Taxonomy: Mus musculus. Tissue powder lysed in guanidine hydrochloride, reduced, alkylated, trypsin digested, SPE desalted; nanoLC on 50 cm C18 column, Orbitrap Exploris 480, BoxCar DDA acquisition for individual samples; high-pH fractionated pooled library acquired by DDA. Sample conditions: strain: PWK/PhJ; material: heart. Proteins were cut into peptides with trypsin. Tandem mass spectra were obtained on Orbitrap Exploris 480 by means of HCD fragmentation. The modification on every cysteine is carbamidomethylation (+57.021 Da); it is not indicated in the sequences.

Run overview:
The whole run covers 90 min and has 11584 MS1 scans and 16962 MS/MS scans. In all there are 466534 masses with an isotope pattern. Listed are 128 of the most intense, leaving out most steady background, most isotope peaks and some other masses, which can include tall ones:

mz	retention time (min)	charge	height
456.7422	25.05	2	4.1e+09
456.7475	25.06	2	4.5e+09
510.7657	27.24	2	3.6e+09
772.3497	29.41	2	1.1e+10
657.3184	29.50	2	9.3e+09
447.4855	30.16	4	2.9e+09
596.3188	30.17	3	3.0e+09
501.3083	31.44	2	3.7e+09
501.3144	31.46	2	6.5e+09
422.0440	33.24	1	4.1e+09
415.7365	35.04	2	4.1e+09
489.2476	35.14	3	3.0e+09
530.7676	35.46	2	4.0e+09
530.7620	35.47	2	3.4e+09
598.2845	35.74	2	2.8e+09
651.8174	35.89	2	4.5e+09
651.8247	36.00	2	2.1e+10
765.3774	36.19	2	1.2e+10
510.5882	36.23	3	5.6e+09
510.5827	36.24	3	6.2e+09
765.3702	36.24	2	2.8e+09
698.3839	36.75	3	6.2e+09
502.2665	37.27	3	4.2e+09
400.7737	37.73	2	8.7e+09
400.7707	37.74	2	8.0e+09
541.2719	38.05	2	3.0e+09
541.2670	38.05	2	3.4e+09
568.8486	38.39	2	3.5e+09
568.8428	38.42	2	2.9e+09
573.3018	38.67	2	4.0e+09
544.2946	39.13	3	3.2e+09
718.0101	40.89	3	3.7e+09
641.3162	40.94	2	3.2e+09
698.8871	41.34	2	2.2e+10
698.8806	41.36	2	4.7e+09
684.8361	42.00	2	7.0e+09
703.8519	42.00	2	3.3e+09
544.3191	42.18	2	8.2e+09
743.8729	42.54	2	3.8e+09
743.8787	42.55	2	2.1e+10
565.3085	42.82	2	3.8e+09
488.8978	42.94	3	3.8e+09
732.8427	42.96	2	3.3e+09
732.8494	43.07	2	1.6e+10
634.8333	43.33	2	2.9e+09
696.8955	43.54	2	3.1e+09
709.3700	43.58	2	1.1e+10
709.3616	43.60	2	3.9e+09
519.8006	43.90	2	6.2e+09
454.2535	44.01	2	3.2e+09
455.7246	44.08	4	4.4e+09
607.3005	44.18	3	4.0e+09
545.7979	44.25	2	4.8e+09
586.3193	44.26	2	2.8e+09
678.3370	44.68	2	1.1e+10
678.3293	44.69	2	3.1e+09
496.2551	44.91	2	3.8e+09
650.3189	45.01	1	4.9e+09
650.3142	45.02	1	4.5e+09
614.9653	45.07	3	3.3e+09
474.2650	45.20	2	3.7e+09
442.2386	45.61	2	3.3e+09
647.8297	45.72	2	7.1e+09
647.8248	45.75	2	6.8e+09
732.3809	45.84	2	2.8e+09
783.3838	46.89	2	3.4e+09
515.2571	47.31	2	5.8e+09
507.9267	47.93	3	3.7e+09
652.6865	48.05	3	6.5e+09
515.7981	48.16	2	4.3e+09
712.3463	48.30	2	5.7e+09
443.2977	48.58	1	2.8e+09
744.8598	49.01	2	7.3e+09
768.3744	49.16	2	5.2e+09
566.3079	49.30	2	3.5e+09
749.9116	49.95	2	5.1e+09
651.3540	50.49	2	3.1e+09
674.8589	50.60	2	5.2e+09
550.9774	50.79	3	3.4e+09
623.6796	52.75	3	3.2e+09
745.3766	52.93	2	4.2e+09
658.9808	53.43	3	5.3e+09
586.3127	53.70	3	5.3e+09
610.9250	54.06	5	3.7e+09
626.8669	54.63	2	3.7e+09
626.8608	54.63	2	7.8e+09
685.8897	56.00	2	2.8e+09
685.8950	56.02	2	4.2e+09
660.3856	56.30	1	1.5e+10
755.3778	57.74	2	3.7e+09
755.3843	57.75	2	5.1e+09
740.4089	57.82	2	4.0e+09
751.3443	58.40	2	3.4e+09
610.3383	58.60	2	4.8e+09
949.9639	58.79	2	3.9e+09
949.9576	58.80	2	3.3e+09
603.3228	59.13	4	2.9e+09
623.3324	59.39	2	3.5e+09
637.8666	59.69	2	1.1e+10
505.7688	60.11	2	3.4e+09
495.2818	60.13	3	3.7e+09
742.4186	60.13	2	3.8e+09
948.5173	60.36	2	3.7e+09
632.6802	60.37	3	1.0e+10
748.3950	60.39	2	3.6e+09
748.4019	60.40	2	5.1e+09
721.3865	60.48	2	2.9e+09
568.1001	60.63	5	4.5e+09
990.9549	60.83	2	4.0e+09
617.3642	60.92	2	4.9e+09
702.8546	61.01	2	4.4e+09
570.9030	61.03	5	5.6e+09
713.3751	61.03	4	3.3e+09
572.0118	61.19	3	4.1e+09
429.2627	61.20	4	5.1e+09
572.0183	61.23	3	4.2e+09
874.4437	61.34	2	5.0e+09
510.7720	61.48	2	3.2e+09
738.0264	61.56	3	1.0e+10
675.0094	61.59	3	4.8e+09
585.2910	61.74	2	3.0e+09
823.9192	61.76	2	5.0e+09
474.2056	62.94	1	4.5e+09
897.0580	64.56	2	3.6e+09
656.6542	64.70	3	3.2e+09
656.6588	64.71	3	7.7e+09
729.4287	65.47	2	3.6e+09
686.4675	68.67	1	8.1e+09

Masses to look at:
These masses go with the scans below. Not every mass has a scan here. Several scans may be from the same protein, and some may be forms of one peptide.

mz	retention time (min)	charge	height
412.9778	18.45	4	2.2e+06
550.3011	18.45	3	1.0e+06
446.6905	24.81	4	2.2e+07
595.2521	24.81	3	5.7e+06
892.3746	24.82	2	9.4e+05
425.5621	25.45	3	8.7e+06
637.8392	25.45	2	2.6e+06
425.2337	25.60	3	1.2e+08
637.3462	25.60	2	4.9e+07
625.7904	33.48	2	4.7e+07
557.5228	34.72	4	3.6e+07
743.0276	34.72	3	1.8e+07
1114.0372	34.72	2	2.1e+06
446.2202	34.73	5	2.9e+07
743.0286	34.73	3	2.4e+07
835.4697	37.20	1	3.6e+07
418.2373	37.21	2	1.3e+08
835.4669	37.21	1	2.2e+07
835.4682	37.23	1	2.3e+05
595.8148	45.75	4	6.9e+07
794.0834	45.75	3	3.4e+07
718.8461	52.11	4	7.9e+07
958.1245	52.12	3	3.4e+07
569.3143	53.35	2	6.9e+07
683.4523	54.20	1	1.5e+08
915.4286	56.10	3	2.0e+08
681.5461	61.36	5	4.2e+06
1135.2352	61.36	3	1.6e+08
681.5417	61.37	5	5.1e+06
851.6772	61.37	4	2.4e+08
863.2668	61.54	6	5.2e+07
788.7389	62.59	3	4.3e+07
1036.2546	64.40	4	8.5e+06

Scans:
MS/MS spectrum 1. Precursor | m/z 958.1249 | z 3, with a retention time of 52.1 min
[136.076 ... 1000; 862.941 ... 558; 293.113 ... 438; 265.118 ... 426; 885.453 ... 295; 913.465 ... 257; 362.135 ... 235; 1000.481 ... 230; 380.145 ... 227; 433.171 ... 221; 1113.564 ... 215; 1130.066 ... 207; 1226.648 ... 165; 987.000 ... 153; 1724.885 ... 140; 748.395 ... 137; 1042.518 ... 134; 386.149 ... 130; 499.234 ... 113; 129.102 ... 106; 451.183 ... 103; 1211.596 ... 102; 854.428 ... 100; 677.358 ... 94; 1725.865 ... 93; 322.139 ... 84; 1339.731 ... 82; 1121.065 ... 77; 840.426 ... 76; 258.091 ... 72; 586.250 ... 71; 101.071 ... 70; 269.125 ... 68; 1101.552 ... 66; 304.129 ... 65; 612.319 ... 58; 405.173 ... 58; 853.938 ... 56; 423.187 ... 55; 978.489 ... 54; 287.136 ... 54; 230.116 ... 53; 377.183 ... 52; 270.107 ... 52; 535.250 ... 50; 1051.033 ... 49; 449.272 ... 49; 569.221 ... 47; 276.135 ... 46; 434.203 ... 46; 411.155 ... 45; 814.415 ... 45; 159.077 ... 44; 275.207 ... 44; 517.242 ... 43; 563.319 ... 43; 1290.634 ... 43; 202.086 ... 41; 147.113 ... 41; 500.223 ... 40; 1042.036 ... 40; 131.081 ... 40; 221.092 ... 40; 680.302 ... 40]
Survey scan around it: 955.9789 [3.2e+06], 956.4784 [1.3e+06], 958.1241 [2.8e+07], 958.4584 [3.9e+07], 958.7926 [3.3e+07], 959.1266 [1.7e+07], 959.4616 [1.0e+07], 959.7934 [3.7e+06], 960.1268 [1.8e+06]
Peak annotations:
- immonium Q, 101.071
- y1-H2O, 129.102
- int SA-CO, 131.081
- immonium Y, 136.076
- y1, 147.113
- int SA, 159.077
- int YG, 221.092
- int PC, 258.091
- a2, 265.118
- int GTQ-H2O, 269.125
- y2, 275.207
- int QF, 276.135
- int GTQ, 287.136
- b2, 293.113
- int SAY-H2O, 304.129
- int SAY, 322.139
- b3-H2O, 362.135
- int TQF, 377.183
- b3, 380.145
- int PCQ, 386.149
- a4, 423.187
- b4-H2O, 433.171
- int GTQF, 434.203
- y4, 449.272
- b4, 451.183
- int PCQL, 499.234
- y5, 563.319
- int PCQLL, 612.319
- y6, 677.358
- y7, 748.395
- y14++, 814.415
- y15-H2O++, 853.938
- y15-NH3++, 854.428
- y15++, 862.941
- y8, 885.453
- y16++, 913.465
- y17-NH3++, 978.489
- y17++, 987.000
- y9, 1000.481
- y18-NH3++, 1042.518
- y18++, 1051.033
- y19++, 1101.552
- y10, 1113.564
- y20-H2O++, 1121.065
- y20++, 1130.066
- y21++, 1211.596
- y11, 1226.648
- y23++, 1290.634
- y12, 1339.731
- y15, 1724.885
Candidate peptides:
1) YESAYGTQFTPCQLLLDHANNSSKK, 0.99

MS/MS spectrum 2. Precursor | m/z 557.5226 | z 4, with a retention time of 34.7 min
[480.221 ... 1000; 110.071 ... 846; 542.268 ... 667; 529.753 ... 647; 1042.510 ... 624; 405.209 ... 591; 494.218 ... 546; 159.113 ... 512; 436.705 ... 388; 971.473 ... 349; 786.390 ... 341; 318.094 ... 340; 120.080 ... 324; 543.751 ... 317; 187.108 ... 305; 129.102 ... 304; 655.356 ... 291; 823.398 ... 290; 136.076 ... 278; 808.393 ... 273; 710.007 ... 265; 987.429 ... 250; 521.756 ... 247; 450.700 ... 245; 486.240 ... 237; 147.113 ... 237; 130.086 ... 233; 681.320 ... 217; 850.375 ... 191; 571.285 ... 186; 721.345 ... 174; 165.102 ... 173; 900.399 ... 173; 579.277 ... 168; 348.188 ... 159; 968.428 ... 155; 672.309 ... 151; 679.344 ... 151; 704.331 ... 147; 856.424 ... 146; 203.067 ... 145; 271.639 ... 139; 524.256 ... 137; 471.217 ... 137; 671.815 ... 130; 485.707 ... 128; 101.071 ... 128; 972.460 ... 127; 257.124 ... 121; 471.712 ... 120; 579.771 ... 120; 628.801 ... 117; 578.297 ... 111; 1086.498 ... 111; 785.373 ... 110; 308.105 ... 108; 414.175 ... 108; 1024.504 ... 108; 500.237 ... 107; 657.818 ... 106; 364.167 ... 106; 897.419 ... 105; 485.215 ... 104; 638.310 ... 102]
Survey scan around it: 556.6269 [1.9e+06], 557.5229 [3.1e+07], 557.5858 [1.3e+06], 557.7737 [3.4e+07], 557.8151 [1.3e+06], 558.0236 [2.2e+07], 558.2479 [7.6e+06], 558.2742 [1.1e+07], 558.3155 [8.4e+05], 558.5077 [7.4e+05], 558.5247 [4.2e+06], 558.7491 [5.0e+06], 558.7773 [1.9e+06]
Peak annotations:
- immonium Q, 101.071
- immonium H, 110.071
- y1-H2O, 129.102
- y1-NH3, 130.086
- immonium Y, 136.076
- y1, 147.113
- a2, 159.113
- b2, 187.108
- int SD, 203.067
- int AGQ, 257.124
- y6++, 271.639
- int SDD, 318.094
- y4, 348.188
- y5, 405.209
- y10++, 486.240
- y11++, 521.756
- y6-H2O, 524.256
- y6, 542.268
- b9++, 543.751
- y12++, 571.285
- b11++, 628.801
- y7, 655.356
- y20+++, 710.007
- b13++, 721.345
- y8, 786.390
- y16++, 856.424
- y9-NH3, 897.419
- y10, 971.473
- y11-H2O, 1024.504
- y11, 1042.510
- b9, 1086.498
Candidate peptides:
1) VSDDVYRNHVAGQMLHGGGSK, 0.99

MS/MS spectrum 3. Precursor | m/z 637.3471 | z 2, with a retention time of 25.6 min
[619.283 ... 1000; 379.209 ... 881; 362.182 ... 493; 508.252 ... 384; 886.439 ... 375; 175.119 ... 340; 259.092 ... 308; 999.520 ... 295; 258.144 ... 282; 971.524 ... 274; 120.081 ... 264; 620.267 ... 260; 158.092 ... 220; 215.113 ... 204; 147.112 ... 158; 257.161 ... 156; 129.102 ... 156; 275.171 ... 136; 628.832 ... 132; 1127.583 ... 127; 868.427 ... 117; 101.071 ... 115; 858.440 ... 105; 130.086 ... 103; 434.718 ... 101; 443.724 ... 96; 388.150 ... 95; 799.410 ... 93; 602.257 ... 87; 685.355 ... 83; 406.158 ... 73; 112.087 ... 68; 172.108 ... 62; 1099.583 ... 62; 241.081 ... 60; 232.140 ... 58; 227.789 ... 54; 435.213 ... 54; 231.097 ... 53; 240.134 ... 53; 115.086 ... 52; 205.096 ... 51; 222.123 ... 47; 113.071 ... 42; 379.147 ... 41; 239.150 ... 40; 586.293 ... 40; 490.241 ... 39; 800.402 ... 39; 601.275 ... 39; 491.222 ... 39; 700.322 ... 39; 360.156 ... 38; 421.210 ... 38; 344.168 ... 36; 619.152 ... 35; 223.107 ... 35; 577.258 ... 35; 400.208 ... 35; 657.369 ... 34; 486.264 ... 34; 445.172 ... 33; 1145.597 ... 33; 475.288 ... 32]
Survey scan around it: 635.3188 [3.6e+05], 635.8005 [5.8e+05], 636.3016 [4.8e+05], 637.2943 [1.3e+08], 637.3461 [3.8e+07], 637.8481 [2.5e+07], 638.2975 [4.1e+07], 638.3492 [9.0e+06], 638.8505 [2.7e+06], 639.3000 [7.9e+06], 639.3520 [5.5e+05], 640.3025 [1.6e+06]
Peak annotations:
- immonium Q, 101.071
- immonium R-NH3, 112.087
- y1-H2O, 129.102
- y1-NH3, 130.086
- y1, 147.112
- y2-H2O, 257.161
- y2-NH3, 258.144
- y2, 275.171
- y7-H2O++, 379.209
- b7++, 400.208
- b8-H2O++, 434.718
- b8-NH3++, 435.213
- b8++, 443.724
- y4, 475.288
- b5, 586.293
- precursor-NH3++, 628.832
- a6, 657.369
- b6, 685.355
- b7, 799.410
- a8, 858.440
- b8-H2O, 868.427
- b8, 886.439
- a9, 971.524
- b9, 999.520
- a10, 1099.583
- b10, 1127.583
Candidate peptides:
1) VNRESVNSIQK, 0.99

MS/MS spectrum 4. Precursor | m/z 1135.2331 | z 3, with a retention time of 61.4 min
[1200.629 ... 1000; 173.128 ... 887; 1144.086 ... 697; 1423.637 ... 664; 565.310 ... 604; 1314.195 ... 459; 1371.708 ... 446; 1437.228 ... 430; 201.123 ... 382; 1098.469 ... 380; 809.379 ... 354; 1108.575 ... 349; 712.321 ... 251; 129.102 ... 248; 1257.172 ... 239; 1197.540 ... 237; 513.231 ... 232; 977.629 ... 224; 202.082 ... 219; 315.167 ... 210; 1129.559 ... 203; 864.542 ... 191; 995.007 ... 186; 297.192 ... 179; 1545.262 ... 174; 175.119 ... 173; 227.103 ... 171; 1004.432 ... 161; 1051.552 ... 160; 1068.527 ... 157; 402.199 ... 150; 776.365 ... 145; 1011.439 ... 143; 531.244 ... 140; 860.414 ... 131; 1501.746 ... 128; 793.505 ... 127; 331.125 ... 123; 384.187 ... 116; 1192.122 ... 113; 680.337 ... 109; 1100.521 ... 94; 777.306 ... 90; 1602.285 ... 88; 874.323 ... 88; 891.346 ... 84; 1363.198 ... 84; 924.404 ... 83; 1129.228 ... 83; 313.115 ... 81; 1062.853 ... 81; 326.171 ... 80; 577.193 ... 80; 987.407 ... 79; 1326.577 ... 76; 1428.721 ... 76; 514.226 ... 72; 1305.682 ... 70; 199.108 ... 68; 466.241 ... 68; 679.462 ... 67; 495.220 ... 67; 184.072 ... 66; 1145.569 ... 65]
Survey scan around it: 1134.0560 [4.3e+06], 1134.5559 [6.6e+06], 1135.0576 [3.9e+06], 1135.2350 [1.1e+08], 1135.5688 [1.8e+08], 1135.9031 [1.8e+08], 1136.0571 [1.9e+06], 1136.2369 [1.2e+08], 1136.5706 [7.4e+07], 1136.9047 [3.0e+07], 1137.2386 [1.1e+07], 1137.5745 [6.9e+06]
Peak annotations:
- a2, 173.128
- y1, 175.119
- int NS-H2O, 184.072
- int PE-CO, 199.108
- b2, 201.123
- int NS, 202.082
- int PE, 227.103
- int PAK, 297.192
- int NSE-H2O, 313.115
- b3, 315.167
- int PEV, 326.171
- int NSE, 331.125
- b4-H2O, 384.187
- b4, 402.199
- y3, 466.241
- b5-H2O, 513.231
- b5, 531.244
- y4, 565.310
- y5, 680.337
- y12++, 712.321
- y13++, 776.365
- b7, 777.306
- y6, 809.379
- y15++, 860.414
- b8-NH3, 874.323
- b8, 891.346
- y7, 924.404
- b9-NH3, 987.407
- y17++, 995.007
- b9, 1004.432
- y8, 1011.439
- y18++, 1051.552
- y28+++, 1068.527
- y9, 1098.469
- y19++, 1108.575
- precursor-H2O+++, 1129.228
- precursor-NH3+++, 1129.559
- y20++, 1144.086
- y21-NH3++, 1192.122
- y10, 1197.540
- y21++, 1200.629
- y22++, 1257.172
- y23-NH3++, 1305.682
- y23++, 1314.195
- y11, 1326.577
- y24-NH3++, 1363.198
- y24++, 1371.708
- y12, 1423.637
- y25-NH3++, 1428.721
- y25++, 1437.228
- y26++, 1501.746
- y27++, 1545.262
- y28++, 1602.285
Candidate peptides:
1) SLNSEMDNILANLRLPAKPEVSSDEDVQYR, 0.99

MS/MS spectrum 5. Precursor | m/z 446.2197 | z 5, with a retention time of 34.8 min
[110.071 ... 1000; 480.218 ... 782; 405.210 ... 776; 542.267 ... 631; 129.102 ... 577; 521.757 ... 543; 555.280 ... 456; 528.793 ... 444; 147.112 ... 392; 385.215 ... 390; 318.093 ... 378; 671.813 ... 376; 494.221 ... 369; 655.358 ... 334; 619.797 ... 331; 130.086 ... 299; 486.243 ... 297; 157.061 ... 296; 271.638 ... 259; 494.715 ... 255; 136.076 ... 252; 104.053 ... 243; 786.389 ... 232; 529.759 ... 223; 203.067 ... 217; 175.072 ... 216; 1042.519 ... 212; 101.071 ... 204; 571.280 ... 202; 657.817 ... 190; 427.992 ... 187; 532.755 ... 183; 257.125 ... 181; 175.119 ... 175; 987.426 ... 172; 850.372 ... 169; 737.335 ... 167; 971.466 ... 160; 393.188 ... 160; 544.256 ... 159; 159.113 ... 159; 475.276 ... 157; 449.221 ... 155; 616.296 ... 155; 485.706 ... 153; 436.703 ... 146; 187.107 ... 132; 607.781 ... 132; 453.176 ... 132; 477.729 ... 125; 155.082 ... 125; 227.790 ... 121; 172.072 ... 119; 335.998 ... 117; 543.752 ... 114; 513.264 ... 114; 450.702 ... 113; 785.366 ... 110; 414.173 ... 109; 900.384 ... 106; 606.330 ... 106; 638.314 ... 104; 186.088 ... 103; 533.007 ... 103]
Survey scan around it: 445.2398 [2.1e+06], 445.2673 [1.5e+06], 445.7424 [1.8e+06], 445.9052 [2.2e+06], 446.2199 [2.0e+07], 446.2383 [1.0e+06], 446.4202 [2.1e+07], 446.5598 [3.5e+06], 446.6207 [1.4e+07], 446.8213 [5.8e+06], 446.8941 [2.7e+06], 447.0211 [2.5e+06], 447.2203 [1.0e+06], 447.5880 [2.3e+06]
Same neutral mass as scan 2, at another charge and at about the same time. The peaks in common include scan 2's y6, y6++, y7, y8, y10, y10++, y11 and y11++.
Peak annotations:
- immonium Q, 101.071
- immonium M, 104.053
- immonium H, 110.071
- y1-H2O, 129.102
- y1-NH3, 130.086
- immonium Y, 136.076
- y1, 147.112
- a2, 159.113
- int GGG, 172.072
- int SD-CO, 175.072
- int GQ, 186.088
- b2, 187.107
- int SD, 203.067
- int AGQ, 257.125
- y6++, 271.638
- int SDD, 318.093
- y5, 405.210
- y9-NH3++, 449.221
- y10-NH3++, 477.729
- y10++, 486.243
- y11++, 521.757
- y6, 542.267
- b9++, 543.752
- y16+++, 571.280
- b11-H2O++, 619.797
- y7-NH3, 638.314
- y7, 655.358
- y8, 786.389
- y10, 971.466
- y11, 1042.519
Candidate peptides:
1) VSDDVYRNHVAGQMLHGGGSK, 0.99

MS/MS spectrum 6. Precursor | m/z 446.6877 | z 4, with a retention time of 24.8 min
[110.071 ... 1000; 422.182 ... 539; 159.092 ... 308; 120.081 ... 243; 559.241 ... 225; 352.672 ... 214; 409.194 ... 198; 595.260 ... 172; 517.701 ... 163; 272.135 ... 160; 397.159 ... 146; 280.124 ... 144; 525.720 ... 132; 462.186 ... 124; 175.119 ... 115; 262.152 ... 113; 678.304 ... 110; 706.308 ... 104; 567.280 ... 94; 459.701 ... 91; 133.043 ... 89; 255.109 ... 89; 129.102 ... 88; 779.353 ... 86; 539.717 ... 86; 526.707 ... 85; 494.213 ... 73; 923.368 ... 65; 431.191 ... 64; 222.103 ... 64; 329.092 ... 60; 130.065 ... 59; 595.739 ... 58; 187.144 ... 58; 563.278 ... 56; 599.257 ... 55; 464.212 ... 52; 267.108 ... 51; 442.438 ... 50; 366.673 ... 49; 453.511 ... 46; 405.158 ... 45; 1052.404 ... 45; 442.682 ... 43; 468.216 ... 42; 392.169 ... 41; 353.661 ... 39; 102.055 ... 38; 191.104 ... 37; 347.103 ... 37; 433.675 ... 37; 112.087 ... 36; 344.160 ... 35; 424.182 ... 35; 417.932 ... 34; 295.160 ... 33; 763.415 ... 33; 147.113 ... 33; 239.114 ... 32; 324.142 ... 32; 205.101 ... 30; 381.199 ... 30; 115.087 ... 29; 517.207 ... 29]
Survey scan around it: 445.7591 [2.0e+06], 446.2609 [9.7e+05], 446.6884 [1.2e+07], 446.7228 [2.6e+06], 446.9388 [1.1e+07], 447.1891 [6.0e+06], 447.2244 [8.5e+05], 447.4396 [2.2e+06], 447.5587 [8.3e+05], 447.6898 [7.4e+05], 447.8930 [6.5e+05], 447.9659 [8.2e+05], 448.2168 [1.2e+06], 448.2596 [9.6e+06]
Peak annotations:
- immonium E, 102.055
- immonium H, 110.071
- immonium R-NH3, 112.087
- immonium F, 120.081
- immonium C(cam), 133.043
- immonium W, 159.092
- y1, 175.119
- b3++, 205.101
- int HE-CO, 239.114
- b2-NH3, 255.109
- y2, 262.152
- int HE, 267.108
- b2, 272.135
- y4++, 280.124
- int EGC-H2O, 329.092
- int EGC, 347.103
- y5++, 353.661
- b5++, 366.673
- a3, 381.199
- b3-NH3, 392.169
- y9+++, 397.159
- y3-NH3, 405.158
- b3, 409.194
- y12++++, 417.932
- y3, 422.182
- b6++, 431.191
- y6++, 433.675
- precursor-NH3++++, 442.438
- b7++, 459.701
- y7++, 462.186
- y8-H2O++, 517.701
- y8++, 526.707
- b8++, 539.717
- y4, 559.241
- y5, 706.308
- y7, 923.368
- y8, 1052.404
Candidate peptides:
1) DRHWHEGCFHCSR, 0.99

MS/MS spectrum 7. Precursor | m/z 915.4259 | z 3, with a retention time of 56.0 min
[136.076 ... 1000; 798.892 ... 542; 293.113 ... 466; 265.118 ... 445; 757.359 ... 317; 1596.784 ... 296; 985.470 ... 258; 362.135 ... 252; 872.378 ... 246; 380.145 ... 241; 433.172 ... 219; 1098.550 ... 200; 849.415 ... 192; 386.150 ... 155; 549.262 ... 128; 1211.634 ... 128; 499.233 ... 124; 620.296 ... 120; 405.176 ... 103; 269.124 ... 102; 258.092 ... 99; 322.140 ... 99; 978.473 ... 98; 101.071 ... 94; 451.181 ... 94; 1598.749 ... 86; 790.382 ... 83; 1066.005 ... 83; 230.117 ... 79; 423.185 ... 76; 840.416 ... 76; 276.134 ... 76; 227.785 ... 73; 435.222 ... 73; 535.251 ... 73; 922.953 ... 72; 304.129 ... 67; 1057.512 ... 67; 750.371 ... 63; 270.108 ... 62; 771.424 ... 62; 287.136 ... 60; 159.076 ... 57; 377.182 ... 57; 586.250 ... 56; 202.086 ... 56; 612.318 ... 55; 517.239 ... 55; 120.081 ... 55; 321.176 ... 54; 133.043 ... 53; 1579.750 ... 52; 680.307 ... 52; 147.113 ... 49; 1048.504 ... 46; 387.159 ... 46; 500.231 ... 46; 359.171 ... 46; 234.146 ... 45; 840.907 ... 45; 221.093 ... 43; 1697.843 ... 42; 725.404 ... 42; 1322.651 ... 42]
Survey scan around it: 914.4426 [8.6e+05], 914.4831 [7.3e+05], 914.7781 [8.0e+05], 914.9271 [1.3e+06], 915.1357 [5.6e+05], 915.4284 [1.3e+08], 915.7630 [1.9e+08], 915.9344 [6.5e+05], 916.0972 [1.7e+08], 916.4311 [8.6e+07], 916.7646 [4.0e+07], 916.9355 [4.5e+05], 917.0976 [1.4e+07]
Relative to scan 1, the neutral mass is about 128.10 Da lighter. Shared peaks include that scan's b2, b3, b4 and y1. Shifted by that mass: that scan's y4 to 321.176 (y3 here), y5 to 435.222 (y4 here), y6 to 549.262 (y5 here), y7 to 620.296 (y6 here), y8 to 757.359 (y7 here).
Peak annotations:
- immonium Q, 101.071
- immonium F, 120.081
- immonium C(cam), 133.043
- immonium Y, 136.076
- y1, 147.113
- int SA, 159.076
- int YG, 221.093
- y2, 234.146
- int PC, 258.092
- a2, 265.118
- int GTQ-H2O, 269.124
- int QF, 276.134
- int GTQ, 287.136
- b2, 293.113
- int SAY-H2O, 304.129
- y3, 321.176
- int SAY, 322.140
- int TQF-H2O, 359.171
- b3-H2O, 362.135
- int TQF, 377.182
- b3, 380.145
- int PCQ, 386.150
- a4, 423.185
- b4-H2O, 433.172
- y4, 435.222
- b4, 451.181
- int PCQL, 499.233
- y5, 549.262
- int PCQLL, 612.318
- y6, 620.296
- int PCQLLL, 725.404
- y13++, 750.371
- y7, 757.359
- y14-NH3++, 790.382
- y14++, 798.892
- y15-H2O++, 840.416
- y15-NH3++, 840.907
- y15++, 849.415
- y8, 872.378
- y16++, 922.953
- y17-NH3++, 978.473
- y9, 985.470
- y19-NH3++, 1057.512
- y19++, 1066.005
- y10, 1098.550
- y11, 1211.634
- y12-NH3, 1322.651
- y14-NH3, 1579.750
- y14, 1596.784
- y15, 1697.843
Candidate peptides:
1) YESAYGTQFTPCQLLLDHANNSSK, 0.99

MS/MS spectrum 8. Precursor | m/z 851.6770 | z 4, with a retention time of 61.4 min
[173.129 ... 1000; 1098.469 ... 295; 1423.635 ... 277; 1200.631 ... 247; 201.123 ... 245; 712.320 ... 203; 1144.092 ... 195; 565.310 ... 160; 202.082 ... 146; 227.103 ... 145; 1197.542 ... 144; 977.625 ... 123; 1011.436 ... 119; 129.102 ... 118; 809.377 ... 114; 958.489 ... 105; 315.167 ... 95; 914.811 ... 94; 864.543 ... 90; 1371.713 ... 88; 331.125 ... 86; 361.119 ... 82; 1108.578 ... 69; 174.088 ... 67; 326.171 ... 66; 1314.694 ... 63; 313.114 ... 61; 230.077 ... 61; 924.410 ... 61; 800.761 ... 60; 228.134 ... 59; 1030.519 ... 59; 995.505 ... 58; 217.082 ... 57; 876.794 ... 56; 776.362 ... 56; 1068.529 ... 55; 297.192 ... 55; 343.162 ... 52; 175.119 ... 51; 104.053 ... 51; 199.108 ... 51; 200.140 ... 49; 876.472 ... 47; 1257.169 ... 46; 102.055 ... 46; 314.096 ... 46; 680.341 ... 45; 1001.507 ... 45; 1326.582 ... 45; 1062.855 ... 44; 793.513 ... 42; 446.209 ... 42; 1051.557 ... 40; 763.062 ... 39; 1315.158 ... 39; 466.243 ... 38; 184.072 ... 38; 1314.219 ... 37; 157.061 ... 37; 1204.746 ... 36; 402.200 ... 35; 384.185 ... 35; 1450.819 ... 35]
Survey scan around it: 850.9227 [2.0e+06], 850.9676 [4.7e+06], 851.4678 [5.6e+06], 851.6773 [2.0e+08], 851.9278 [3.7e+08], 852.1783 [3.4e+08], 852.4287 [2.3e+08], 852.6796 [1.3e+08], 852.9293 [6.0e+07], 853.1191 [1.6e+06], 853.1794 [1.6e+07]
Same neutral mass as scan 4, in a different charge state and at about the same time. Shared peaks include scan 4's y13++, y18++, y19++, y20++, y21++, y22++, y24++ and y28+++.
Peak annotations:
- immonium E, 102.055
- immonium M, 104.053
- a2, 173.129
- int NS-CO, 174.088
- y1, 175.119
- int NS-H2O, 184.072
- int PE-CO, 199.108
- int AK, 200.140
- b2, 201.123
- int NS, 202.082
- int SE, 217.082
- int PE, 227.103
- int LN, 228.134
- int DN, 230.077
- int PAK, 297.192
- int NSE-H2O, 313.114
- b3, 315.167
- int PEV, 326.171
- int NSE, 331.125
- int DNI, 343.162
- int MDN, 361.119
- b4-H2O, 384.185
- b4, 402.200
- y3, 466.243
- y4, 565.310
- y5, 680.341
- y12++, 712.320
- y20+++, 763.062
- y13++, 776.362
- y21+++, 800.761
- y6, 809.377
- y23+++, 876.472
- y24+++, 914.811
- y7, 924.410
- y25+++, 958.489
- y26+++, 1001.507
- y8, 1011.436
- y27+++, 1030.519
- y18++, 1051.557
- y28+++, 1068.529
- y9, 1098.469
- y19++, 1108.578
- y20++, 1144.092
- y10, 1197.542
- y21++, 1200.631
- y22++, 1257.169
- y11, 1326.582
- y24++, 1371.713
- y12, 1423.635
Candidate peptides:
1) SLNSEMDNILANLRLPAKPEVSSDEDVQYR, 0.99

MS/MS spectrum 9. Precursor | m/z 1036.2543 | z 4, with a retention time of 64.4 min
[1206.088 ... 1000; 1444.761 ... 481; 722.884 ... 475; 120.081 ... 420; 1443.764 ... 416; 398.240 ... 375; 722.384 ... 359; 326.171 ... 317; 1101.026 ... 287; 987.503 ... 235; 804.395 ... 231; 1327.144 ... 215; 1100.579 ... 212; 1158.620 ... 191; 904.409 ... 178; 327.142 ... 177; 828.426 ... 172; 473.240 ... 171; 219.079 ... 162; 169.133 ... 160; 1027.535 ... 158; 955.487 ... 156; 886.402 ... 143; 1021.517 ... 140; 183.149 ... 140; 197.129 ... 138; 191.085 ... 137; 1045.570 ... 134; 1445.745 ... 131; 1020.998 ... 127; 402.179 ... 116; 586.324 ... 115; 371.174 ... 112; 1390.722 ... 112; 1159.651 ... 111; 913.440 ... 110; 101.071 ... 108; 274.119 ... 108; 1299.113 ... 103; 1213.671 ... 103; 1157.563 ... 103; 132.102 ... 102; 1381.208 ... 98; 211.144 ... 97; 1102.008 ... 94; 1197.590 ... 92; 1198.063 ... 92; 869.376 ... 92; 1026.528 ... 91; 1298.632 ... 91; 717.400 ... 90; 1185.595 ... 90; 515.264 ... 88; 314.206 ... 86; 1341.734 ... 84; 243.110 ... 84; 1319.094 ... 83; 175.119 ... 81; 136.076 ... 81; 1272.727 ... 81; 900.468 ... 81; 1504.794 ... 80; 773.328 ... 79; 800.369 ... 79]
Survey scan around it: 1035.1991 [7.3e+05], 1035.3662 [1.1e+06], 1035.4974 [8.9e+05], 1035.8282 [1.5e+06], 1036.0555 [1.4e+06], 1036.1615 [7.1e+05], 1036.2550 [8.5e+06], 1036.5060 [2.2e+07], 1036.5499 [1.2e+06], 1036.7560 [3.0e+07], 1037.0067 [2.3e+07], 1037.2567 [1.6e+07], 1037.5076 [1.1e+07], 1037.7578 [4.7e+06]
Peak annotations:
- immonium Q, 101.071
- immonium F, 120.081
- immonium Y, 136.076
- int PV-CO, 169.133
- int LP-CO, 183.149
- a2, 191.085
- int PV, 197.129
- int LP, 211.144
- b2, 219.079
- int NQ, 243.110
- int ILS, 314.206
- int PVE, 326.171
- int PLC, 371.174
- y4, 398.240
- int PVEF, 473.240
- int PVEFL, 586.324
- y20+++, 804.395
- b8-H2O, 886.402
- y8, 900.468
- b8, 904.409
- y16++, 955.487
- y9, 987.503
- y17++, 1020.998
- y10, 1100.579
- y18++, 1101.026
- y19++, 1157.563
- y20-NH3++, 1197.590
- y20++, 1206.088
- y11, 1213.671
- y22++, 1298.632
- y23++, 1327.144
- y12, 1341.734
- y13, 1504.794
Candidate peptides:
1) SMIDNETLPVEFLGGQPLCMNQYYQILSSCRVPGPK, 0.90

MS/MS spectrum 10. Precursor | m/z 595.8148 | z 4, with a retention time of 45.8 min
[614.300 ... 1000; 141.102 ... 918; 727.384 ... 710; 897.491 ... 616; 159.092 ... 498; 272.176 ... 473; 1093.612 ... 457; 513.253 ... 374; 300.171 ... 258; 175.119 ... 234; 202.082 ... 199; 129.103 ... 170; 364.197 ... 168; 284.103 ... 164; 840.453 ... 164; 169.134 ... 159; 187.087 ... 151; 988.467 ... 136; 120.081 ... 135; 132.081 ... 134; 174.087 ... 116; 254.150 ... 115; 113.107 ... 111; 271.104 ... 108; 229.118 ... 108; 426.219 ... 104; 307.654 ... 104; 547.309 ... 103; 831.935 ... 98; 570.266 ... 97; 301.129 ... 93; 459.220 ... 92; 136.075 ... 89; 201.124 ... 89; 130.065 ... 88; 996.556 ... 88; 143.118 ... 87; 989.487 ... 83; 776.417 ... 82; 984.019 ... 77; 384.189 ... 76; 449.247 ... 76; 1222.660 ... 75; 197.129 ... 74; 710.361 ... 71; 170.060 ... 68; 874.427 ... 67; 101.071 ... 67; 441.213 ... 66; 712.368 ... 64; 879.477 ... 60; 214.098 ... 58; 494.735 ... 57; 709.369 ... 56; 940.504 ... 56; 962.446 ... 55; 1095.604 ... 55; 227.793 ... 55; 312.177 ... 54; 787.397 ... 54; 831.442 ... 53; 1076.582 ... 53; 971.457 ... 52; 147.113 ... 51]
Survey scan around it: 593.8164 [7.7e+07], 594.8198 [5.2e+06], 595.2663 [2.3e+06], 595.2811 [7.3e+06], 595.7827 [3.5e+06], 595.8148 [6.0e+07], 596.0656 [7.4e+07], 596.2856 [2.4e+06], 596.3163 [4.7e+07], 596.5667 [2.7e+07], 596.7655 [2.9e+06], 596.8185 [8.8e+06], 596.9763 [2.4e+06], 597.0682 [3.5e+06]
Peak annotations:
- immonium Q, 101.071
- immonium W, 159.092
- int PV-CO, 169.134
- int NS-CO, 174.087
- y1, 175.119
- int PV, 197.129
- int SL, 201.124
- int NS, 202.082
- int PVG, 254.150
- a2, 272.176
- b2, 300.171
- int WN, 301.129
- y5++, 307.654
- y2, 312.177
- y6++, 364.197
- y3, 426.219
- y8++, 449.247
- int SNKE, 459.220
- y4, 513.253
- y10++, 547.309
- b5-H2O, 570.266
- y5, 614.300
- y6-H2O, 709.369
- y6-NH3, 710.361
- y6, 727.384
- y14++, 776.417
- y15-H2O++, 831.442
- y15-NH3++, 831.935
- y8-H2O, 879.477
- y8, 897.491
- y17++, 940.504
- y18++, 984.019
- y9, 996.556
- y10-NH3, 1076.582
- y10, 1093.612
- y11, 1222.660
Candidate peptides:
1) IWNSSLQSNKEPVGILTSNHR, 0.99

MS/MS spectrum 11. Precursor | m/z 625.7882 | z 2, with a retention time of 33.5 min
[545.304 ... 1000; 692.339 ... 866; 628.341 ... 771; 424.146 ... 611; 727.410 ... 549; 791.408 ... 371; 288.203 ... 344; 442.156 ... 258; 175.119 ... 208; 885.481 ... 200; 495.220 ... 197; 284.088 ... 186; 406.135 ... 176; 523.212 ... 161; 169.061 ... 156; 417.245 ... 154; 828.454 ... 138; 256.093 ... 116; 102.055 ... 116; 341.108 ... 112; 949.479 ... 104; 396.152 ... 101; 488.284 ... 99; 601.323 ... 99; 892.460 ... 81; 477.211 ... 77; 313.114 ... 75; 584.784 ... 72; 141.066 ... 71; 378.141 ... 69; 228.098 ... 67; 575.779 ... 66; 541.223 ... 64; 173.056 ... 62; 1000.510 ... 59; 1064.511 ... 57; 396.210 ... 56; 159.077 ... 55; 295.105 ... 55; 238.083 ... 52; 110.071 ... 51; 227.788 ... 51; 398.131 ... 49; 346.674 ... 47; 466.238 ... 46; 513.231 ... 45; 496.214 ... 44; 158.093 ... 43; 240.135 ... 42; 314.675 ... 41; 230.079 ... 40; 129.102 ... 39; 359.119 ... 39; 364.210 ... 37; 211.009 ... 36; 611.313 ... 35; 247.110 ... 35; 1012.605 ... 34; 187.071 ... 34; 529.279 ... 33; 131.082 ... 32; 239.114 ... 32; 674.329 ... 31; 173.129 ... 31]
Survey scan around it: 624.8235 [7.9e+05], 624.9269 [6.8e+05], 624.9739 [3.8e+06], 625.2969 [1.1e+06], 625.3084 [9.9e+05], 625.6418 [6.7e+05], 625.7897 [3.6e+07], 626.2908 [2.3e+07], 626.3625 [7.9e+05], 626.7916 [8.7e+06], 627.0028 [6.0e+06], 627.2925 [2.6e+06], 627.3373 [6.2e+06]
Peak annotations: none
Candidate peptides: not identified

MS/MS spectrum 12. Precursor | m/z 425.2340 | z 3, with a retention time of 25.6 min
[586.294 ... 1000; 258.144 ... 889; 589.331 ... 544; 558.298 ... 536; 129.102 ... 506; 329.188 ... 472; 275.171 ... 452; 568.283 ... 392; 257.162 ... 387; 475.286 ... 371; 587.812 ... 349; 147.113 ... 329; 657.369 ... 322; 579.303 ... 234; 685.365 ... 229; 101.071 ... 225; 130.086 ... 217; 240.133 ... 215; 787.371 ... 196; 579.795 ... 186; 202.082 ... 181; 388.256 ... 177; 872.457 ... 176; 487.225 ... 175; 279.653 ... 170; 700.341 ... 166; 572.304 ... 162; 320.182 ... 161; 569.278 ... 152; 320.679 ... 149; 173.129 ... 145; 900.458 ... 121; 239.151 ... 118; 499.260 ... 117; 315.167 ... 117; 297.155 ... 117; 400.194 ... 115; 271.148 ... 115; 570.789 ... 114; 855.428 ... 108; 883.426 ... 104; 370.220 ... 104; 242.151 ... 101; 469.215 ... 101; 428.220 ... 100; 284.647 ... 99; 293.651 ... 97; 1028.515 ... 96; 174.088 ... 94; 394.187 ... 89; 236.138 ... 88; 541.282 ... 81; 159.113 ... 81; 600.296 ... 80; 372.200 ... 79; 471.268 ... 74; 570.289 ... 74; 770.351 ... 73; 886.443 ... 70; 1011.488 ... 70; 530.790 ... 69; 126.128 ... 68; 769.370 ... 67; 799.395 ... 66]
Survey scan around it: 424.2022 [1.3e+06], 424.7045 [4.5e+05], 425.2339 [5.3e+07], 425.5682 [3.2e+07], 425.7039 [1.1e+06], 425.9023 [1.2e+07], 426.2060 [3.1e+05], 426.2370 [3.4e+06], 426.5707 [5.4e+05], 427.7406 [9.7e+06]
Same neutral mass as scan 3, at another charge and at about the same time. Recurring here: scan 3's b5, b6, b8, y1, y2 and y4.
Peak annotations:
- immonium Q, 101.071
- y1-H2O, 129.102
- y1-NH3, 130.086
- y1, 147.113
- int NS-CO, 174.088
- int NS, 202.082
- int IQ, 242.151
- y2-H2O, 257.162
- y2-NH3, 258.144
- y2, 275.171
- b5-H2O++, 284.647
- b5++, 293.651
- int NSI-H2O, 297.155
- int NSI, 315.167
- b3, 370.220
- y3, 388.256
- int NRE, 400.194
- a4, 471.268
- y4, 475.286
- int NRES, 487.225
- b4, 499.260
- y9++, 530.790
- a5, 558.298
- b5-H2O, 568.283
- y5-NH3, 572.304
- y10-NH3++, 579.303
- b5, 586.294
- y10++, 587.812
- y5, 589.331
- a6, 657.369
- b6, 685.365
- b8, 886.443
Candidate peptides:
1) VNRESVNSIQK, 0.99

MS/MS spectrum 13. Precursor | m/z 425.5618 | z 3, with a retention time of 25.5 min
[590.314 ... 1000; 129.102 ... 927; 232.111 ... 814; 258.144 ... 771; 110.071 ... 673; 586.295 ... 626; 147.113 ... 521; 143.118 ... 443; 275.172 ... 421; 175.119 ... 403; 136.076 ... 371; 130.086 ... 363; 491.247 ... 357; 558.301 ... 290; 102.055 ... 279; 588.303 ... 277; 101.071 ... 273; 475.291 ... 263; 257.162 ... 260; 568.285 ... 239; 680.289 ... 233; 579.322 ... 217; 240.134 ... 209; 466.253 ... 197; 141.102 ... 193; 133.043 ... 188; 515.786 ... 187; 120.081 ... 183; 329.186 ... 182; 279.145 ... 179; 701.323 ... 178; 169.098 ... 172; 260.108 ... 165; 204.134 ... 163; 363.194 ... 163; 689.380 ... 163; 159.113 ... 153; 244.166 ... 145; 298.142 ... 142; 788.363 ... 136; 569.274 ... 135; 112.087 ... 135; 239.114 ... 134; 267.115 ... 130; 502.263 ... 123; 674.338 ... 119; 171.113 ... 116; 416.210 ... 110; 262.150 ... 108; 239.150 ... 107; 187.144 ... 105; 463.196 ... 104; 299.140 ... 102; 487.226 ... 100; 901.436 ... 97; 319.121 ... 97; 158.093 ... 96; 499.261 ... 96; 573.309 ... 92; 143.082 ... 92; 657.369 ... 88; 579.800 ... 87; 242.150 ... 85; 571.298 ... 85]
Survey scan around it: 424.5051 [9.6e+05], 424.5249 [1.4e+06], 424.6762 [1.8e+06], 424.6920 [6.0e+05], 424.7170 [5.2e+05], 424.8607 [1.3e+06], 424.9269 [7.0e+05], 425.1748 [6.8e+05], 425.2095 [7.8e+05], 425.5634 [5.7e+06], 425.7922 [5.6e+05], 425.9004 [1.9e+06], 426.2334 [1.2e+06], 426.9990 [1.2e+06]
Compared with scan 12, the neutral mass is about 0.98 Da heavier. Recurring here: that scan's b4, b5, y1, y2 and y4. Moved by the same mass, divided by the ion's charge: that scan's y5 to 590.314, y10++ to 588.303.
Peak annotations:
- immonium Q, 101.071
- immonium E, 102.055
- immonium R-NH3, 112.087
- y1-H2O, 129.102
- y1-NH3, 130.086
- y1, 147.113
- y2-H2O, 257.162
- y2-NH3, 258.144
- y2, 275.172
- y4, 475.291
- int NRES, 487.226
- b4, 499.261
- a5, 558.301
- b5-H2O, 568.285
- b5-NH3, 569.274
- b5, 586.295
- y10++, 588.303
- y5, 590.314
- y6, 689.380
Candidate peptides:
1) VNRESVN(deam)SIQK, 0.99

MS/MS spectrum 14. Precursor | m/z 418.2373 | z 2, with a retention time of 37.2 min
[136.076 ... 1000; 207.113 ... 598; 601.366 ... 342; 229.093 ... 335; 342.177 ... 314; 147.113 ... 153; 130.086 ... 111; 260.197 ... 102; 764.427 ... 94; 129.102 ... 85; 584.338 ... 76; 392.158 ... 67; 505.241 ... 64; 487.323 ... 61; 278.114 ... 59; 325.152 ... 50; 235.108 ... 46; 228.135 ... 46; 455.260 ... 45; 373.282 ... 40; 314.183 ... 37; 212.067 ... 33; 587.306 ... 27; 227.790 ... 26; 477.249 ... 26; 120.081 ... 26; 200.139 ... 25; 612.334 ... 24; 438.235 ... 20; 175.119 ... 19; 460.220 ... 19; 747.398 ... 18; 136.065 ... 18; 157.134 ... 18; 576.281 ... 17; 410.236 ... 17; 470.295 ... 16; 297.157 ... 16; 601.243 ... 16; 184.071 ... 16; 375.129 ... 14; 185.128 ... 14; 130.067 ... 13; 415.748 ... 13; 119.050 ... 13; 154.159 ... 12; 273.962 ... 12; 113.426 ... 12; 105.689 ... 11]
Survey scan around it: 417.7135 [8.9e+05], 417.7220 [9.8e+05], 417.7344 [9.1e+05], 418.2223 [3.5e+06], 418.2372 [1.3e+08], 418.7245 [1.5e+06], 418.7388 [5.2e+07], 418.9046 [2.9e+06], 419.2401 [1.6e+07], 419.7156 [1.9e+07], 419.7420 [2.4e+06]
Peak annotations:
- y1-H2O, 129.102
- y1-NH3, 130.086
- immonium Y, 136.076
- y1, 147.113
- int NL-CO, 200.139
- a2, 207.113
- int NL, 228.135
- int NN, 229.093
- b2, 235.108
- y2, 260.197
- int YN, 278.114
- int NNL, 342.177
- y3, 373.282
- int YNN, 392.158
- int NNLI, 455.260
- y4-NH3, 470.295
- y4, 487.323
- int YNNL, 505.241
- b5, 576.281
- y5-NH3, 584.338
- y5, 601.366
- y6-NH3, 747.398
- y6, 764.427
Candidate peptides:
1) AYNNLIK, 0.99

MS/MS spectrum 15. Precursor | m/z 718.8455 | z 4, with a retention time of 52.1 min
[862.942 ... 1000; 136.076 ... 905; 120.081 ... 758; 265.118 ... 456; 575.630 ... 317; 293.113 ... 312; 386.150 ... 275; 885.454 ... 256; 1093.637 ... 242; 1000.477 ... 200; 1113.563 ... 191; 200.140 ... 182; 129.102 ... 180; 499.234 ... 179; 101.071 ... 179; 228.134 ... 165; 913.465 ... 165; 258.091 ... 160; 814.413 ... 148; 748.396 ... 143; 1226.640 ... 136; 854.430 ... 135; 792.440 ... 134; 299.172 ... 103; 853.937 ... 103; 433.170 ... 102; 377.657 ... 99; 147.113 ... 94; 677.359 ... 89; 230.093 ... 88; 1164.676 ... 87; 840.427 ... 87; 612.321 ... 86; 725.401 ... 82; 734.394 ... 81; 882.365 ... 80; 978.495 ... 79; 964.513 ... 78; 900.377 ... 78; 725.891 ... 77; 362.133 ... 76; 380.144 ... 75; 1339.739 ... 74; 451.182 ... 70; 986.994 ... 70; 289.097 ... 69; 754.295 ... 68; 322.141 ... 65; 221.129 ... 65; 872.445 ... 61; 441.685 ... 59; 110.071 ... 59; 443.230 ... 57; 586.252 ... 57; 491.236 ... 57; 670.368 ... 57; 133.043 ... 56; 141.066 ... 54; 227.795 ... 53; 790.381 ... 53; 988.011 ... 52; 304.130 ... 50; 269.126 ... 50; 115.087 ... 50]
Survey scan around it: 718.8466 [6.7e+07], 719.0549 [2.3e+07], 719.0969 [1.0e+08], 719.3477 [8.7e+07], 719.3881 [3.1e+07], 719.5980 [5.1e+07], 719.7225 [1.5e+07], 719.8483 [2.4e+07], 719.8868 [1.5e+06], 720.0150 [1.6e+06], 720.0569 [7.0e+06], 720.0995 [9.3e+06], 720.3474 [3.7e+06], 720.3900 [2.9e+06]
Same neutral mass as scan 1, at another charge and at about the same time. Shared peaks include scan 1's y9, y10, y11, y12, y14++, y15++, y16++ and y17++.
Peak annotations:
- immonium Q, 101.071
- immonium H, 110.071
- immonium F, 120.081
- y1-H2O, 129.102
- immonium C(cam), 133.043
- immonium Y, 136.076
- y1, 147.113
- int PC, 258.091
- a2, 265.118
- int CQ, 289.097
- b2, 293.113
- int SAY-H2O, 304.130
- int SAY, 322.141
- b3-H2O, 362.133
- b3, 380.144
- int PCQ, 386.150
- b4-H2O, 433.170
- y8++, 443.230
- b4, 451.182
- int PCQL, 499.234
- y15+++, 575.630
- int PCQLL, 612.321
- y12++, 670.368
- y6, 677.359
- y13-H2O++, 725.401
- y13-NH3++, 725.891
- y13++, 734.394
- y7, 748.396
- b7-H2O, 754.295
- y14++, 814.413
- y15-H2O++, 853.937
- y15-NH3++, 854.430
- y15++, 862.942
- b8-H2O, 882.365
- y8, 885.454
- b8, 900.377
- y16++, 913.465
- y17-NH3++, 978.495
- y17++, 986.994
- y9, 1000.477
- y10, 1113.563
- y11, 1226.640
- y12, 1339.739
Candidate peptides:
1) YESAYGTQFTPCQLLLDHANNSSKK, 0.99

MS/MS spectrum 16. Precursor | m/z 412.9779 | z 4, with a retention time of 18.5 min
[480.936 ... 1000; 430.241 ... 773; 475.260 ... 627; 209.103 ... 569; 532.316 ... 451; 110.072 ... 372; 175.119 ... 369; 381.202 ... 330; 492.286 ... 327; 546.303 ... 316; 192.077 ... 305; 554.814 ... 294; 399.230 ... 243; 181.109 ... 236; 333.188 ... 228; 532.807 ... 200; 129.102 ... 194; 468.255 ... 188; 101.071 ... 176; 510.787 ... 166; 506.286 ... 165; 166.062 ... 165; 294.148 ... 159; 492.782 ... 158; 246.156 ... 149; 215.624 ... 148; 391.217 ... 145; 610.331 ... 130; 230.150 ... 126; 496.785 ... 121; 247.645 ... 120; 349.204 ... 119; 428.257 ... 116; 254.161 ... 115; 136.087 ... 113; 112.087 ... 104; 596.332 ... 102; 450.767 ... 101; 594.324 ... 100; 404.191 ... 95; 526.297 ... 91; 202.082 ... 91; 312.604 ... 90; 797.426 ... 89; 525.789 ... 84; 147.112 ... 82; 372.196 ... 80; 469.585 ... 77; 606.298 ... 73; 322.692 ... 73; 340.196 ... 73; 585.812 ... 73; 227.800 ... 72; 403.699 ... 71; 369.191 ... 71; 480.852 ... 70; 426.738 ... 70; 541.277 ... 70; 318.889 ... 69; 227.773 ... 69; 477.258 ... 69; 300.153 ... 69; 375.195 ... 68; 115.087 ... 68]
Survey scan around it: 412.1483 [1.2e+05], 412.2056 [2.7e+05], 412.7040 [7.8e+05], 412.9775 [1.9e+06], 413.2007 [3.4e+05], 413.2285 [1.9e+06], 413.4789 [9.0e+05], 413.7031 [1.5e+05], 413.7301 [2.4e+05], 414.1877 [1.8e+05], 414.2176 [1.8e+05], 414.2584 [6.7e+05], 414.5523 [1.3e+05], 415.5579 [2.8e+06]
Peak annotations:
- immonium Q, 101.071
- immonium H, 110.072
- immonium R-NH3, 112.087
- y1, 175.119
- a2, 181.109
- b2, 209.103
- y4++, 215.624
- y2, 246.156
- int PR, 254.161
- y3, 333.188
- int HPR, 391.217
- b7++, 426.738
- y4, 430.241
- b8++, 475.260
- y13+++, 480.936
- b9++, 510.787
- y10++, 525.789
- y5-NH3, 541.277
- b10++, 546.303
- y11-NH3++, 585.812
- y11++, 594.324
- b11++, 610.331
- y8, 797.426
Candidate peptides:
1) AHPRHPRPAAQPSAR, 0.99

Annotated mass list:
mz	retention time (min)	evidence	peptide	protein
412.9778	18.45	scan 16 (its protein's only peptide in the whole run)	AHPRHPRPAAQPSAR	Mtch1 (rests on one peptide)
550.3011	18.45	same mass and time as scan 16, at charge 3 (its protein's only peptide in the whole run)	AHPRHPRPAAQPSAR	Mtch1 (rests on one peptide)
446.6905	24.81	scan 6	DRHWHEGCFHCSR	Fhl2
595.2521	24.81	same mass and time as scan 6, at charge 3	DRHWHEGCFHCSR	Fhl2
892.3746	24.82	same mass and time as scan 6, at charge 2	DRHWHEGCFHCSR	Fhl2
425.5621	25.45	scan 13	VNRESVN(deam)SIQK	Crat
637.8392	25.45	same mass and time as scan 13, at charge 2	VNRESVN(deam)SIQK	Crat
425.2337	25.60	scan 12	VNRESVNSIQK	Crat
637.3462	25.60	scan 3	VNRESVNSIQK	Crat
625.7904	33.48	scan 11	unknown	-
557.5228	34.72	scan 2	VSDDVYRNHVAGQMLHGGGSK	Crat
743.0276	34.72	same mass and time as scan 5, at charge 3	VSDDVYRNHVAGQMLHGGGSK	Crat
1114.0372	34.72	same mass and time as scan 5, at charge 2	VSDDVYRNHVAGQMLHGGGSK	Crat
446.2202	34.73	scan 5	VSDDVYRNHVAGQMLHGGGSK	Crat
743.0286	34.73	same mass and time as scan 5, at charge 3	VSDDVYRNHVAGQMLHGGGSK	Crat
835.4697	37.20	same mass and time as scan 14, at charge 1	AYNNLIK	Crat
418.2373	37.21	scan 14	AYNNLIK	Crat
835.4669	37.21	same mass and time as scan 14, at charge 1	AYNNLIK	Crat
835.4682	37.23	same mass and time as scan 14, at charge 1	AYNNLIK	Crat
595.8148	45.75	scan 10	IWNSSLQSNKEPVGILTSNHR	Crat
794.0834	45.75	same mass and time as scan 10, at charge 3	IWNSSLQSNKEPVGILTSNHR	Crat
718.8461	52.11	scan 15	YESAYGTQFTPCQLLLDHANNSSKK	Hadha
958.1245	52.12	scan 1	YESAYGTQFTPCQLLLDHANNSSKK	Hadha
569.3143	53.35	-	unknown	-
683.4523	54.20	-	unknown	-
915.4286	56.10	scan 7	YESAYGTQFTPCQLLLDHANNSSK	Hadha
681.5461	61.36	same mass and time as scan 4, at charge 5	SLNSEMDNILANLRLPAKPEVSSDEDVQYR	Hadha
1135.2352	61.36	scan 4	SLNSEMDNILANLRLPAKPEVSSDEDVQYR	Hadha
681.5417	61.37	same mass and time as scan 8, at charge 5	SLNSEMDNILANLRLPAKPEVSSDEDVQYR	Hadha
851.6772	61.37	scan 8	SLNSEMDNILANLRLPAKPEVSSDEDVQYR	Hadha
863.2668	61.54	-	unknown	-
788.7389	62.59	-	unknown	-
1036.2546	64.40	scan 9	SMIDNETLPVEFLGGQPLCMNQYYQILSSCRVPGPK	Crat

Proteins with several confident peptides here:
- Scans 1, 4, 7, 8 and 15: 3 peptides of Trifunctional enzyme subunit alpha, mitochondrial (Hadha, Q8BMS1). These scans cover residues 647-676 and 736-760 of its 763 residues.
- Scans 2, 3, 5, 9, 10, 12, 13 and 14: 5 peptides of Carnitine O-acetyltransferase (Crat, P47934). These scans cover residues 151-186, 236-256, 262-268, 271-281 and 295-315 of its 626 residues.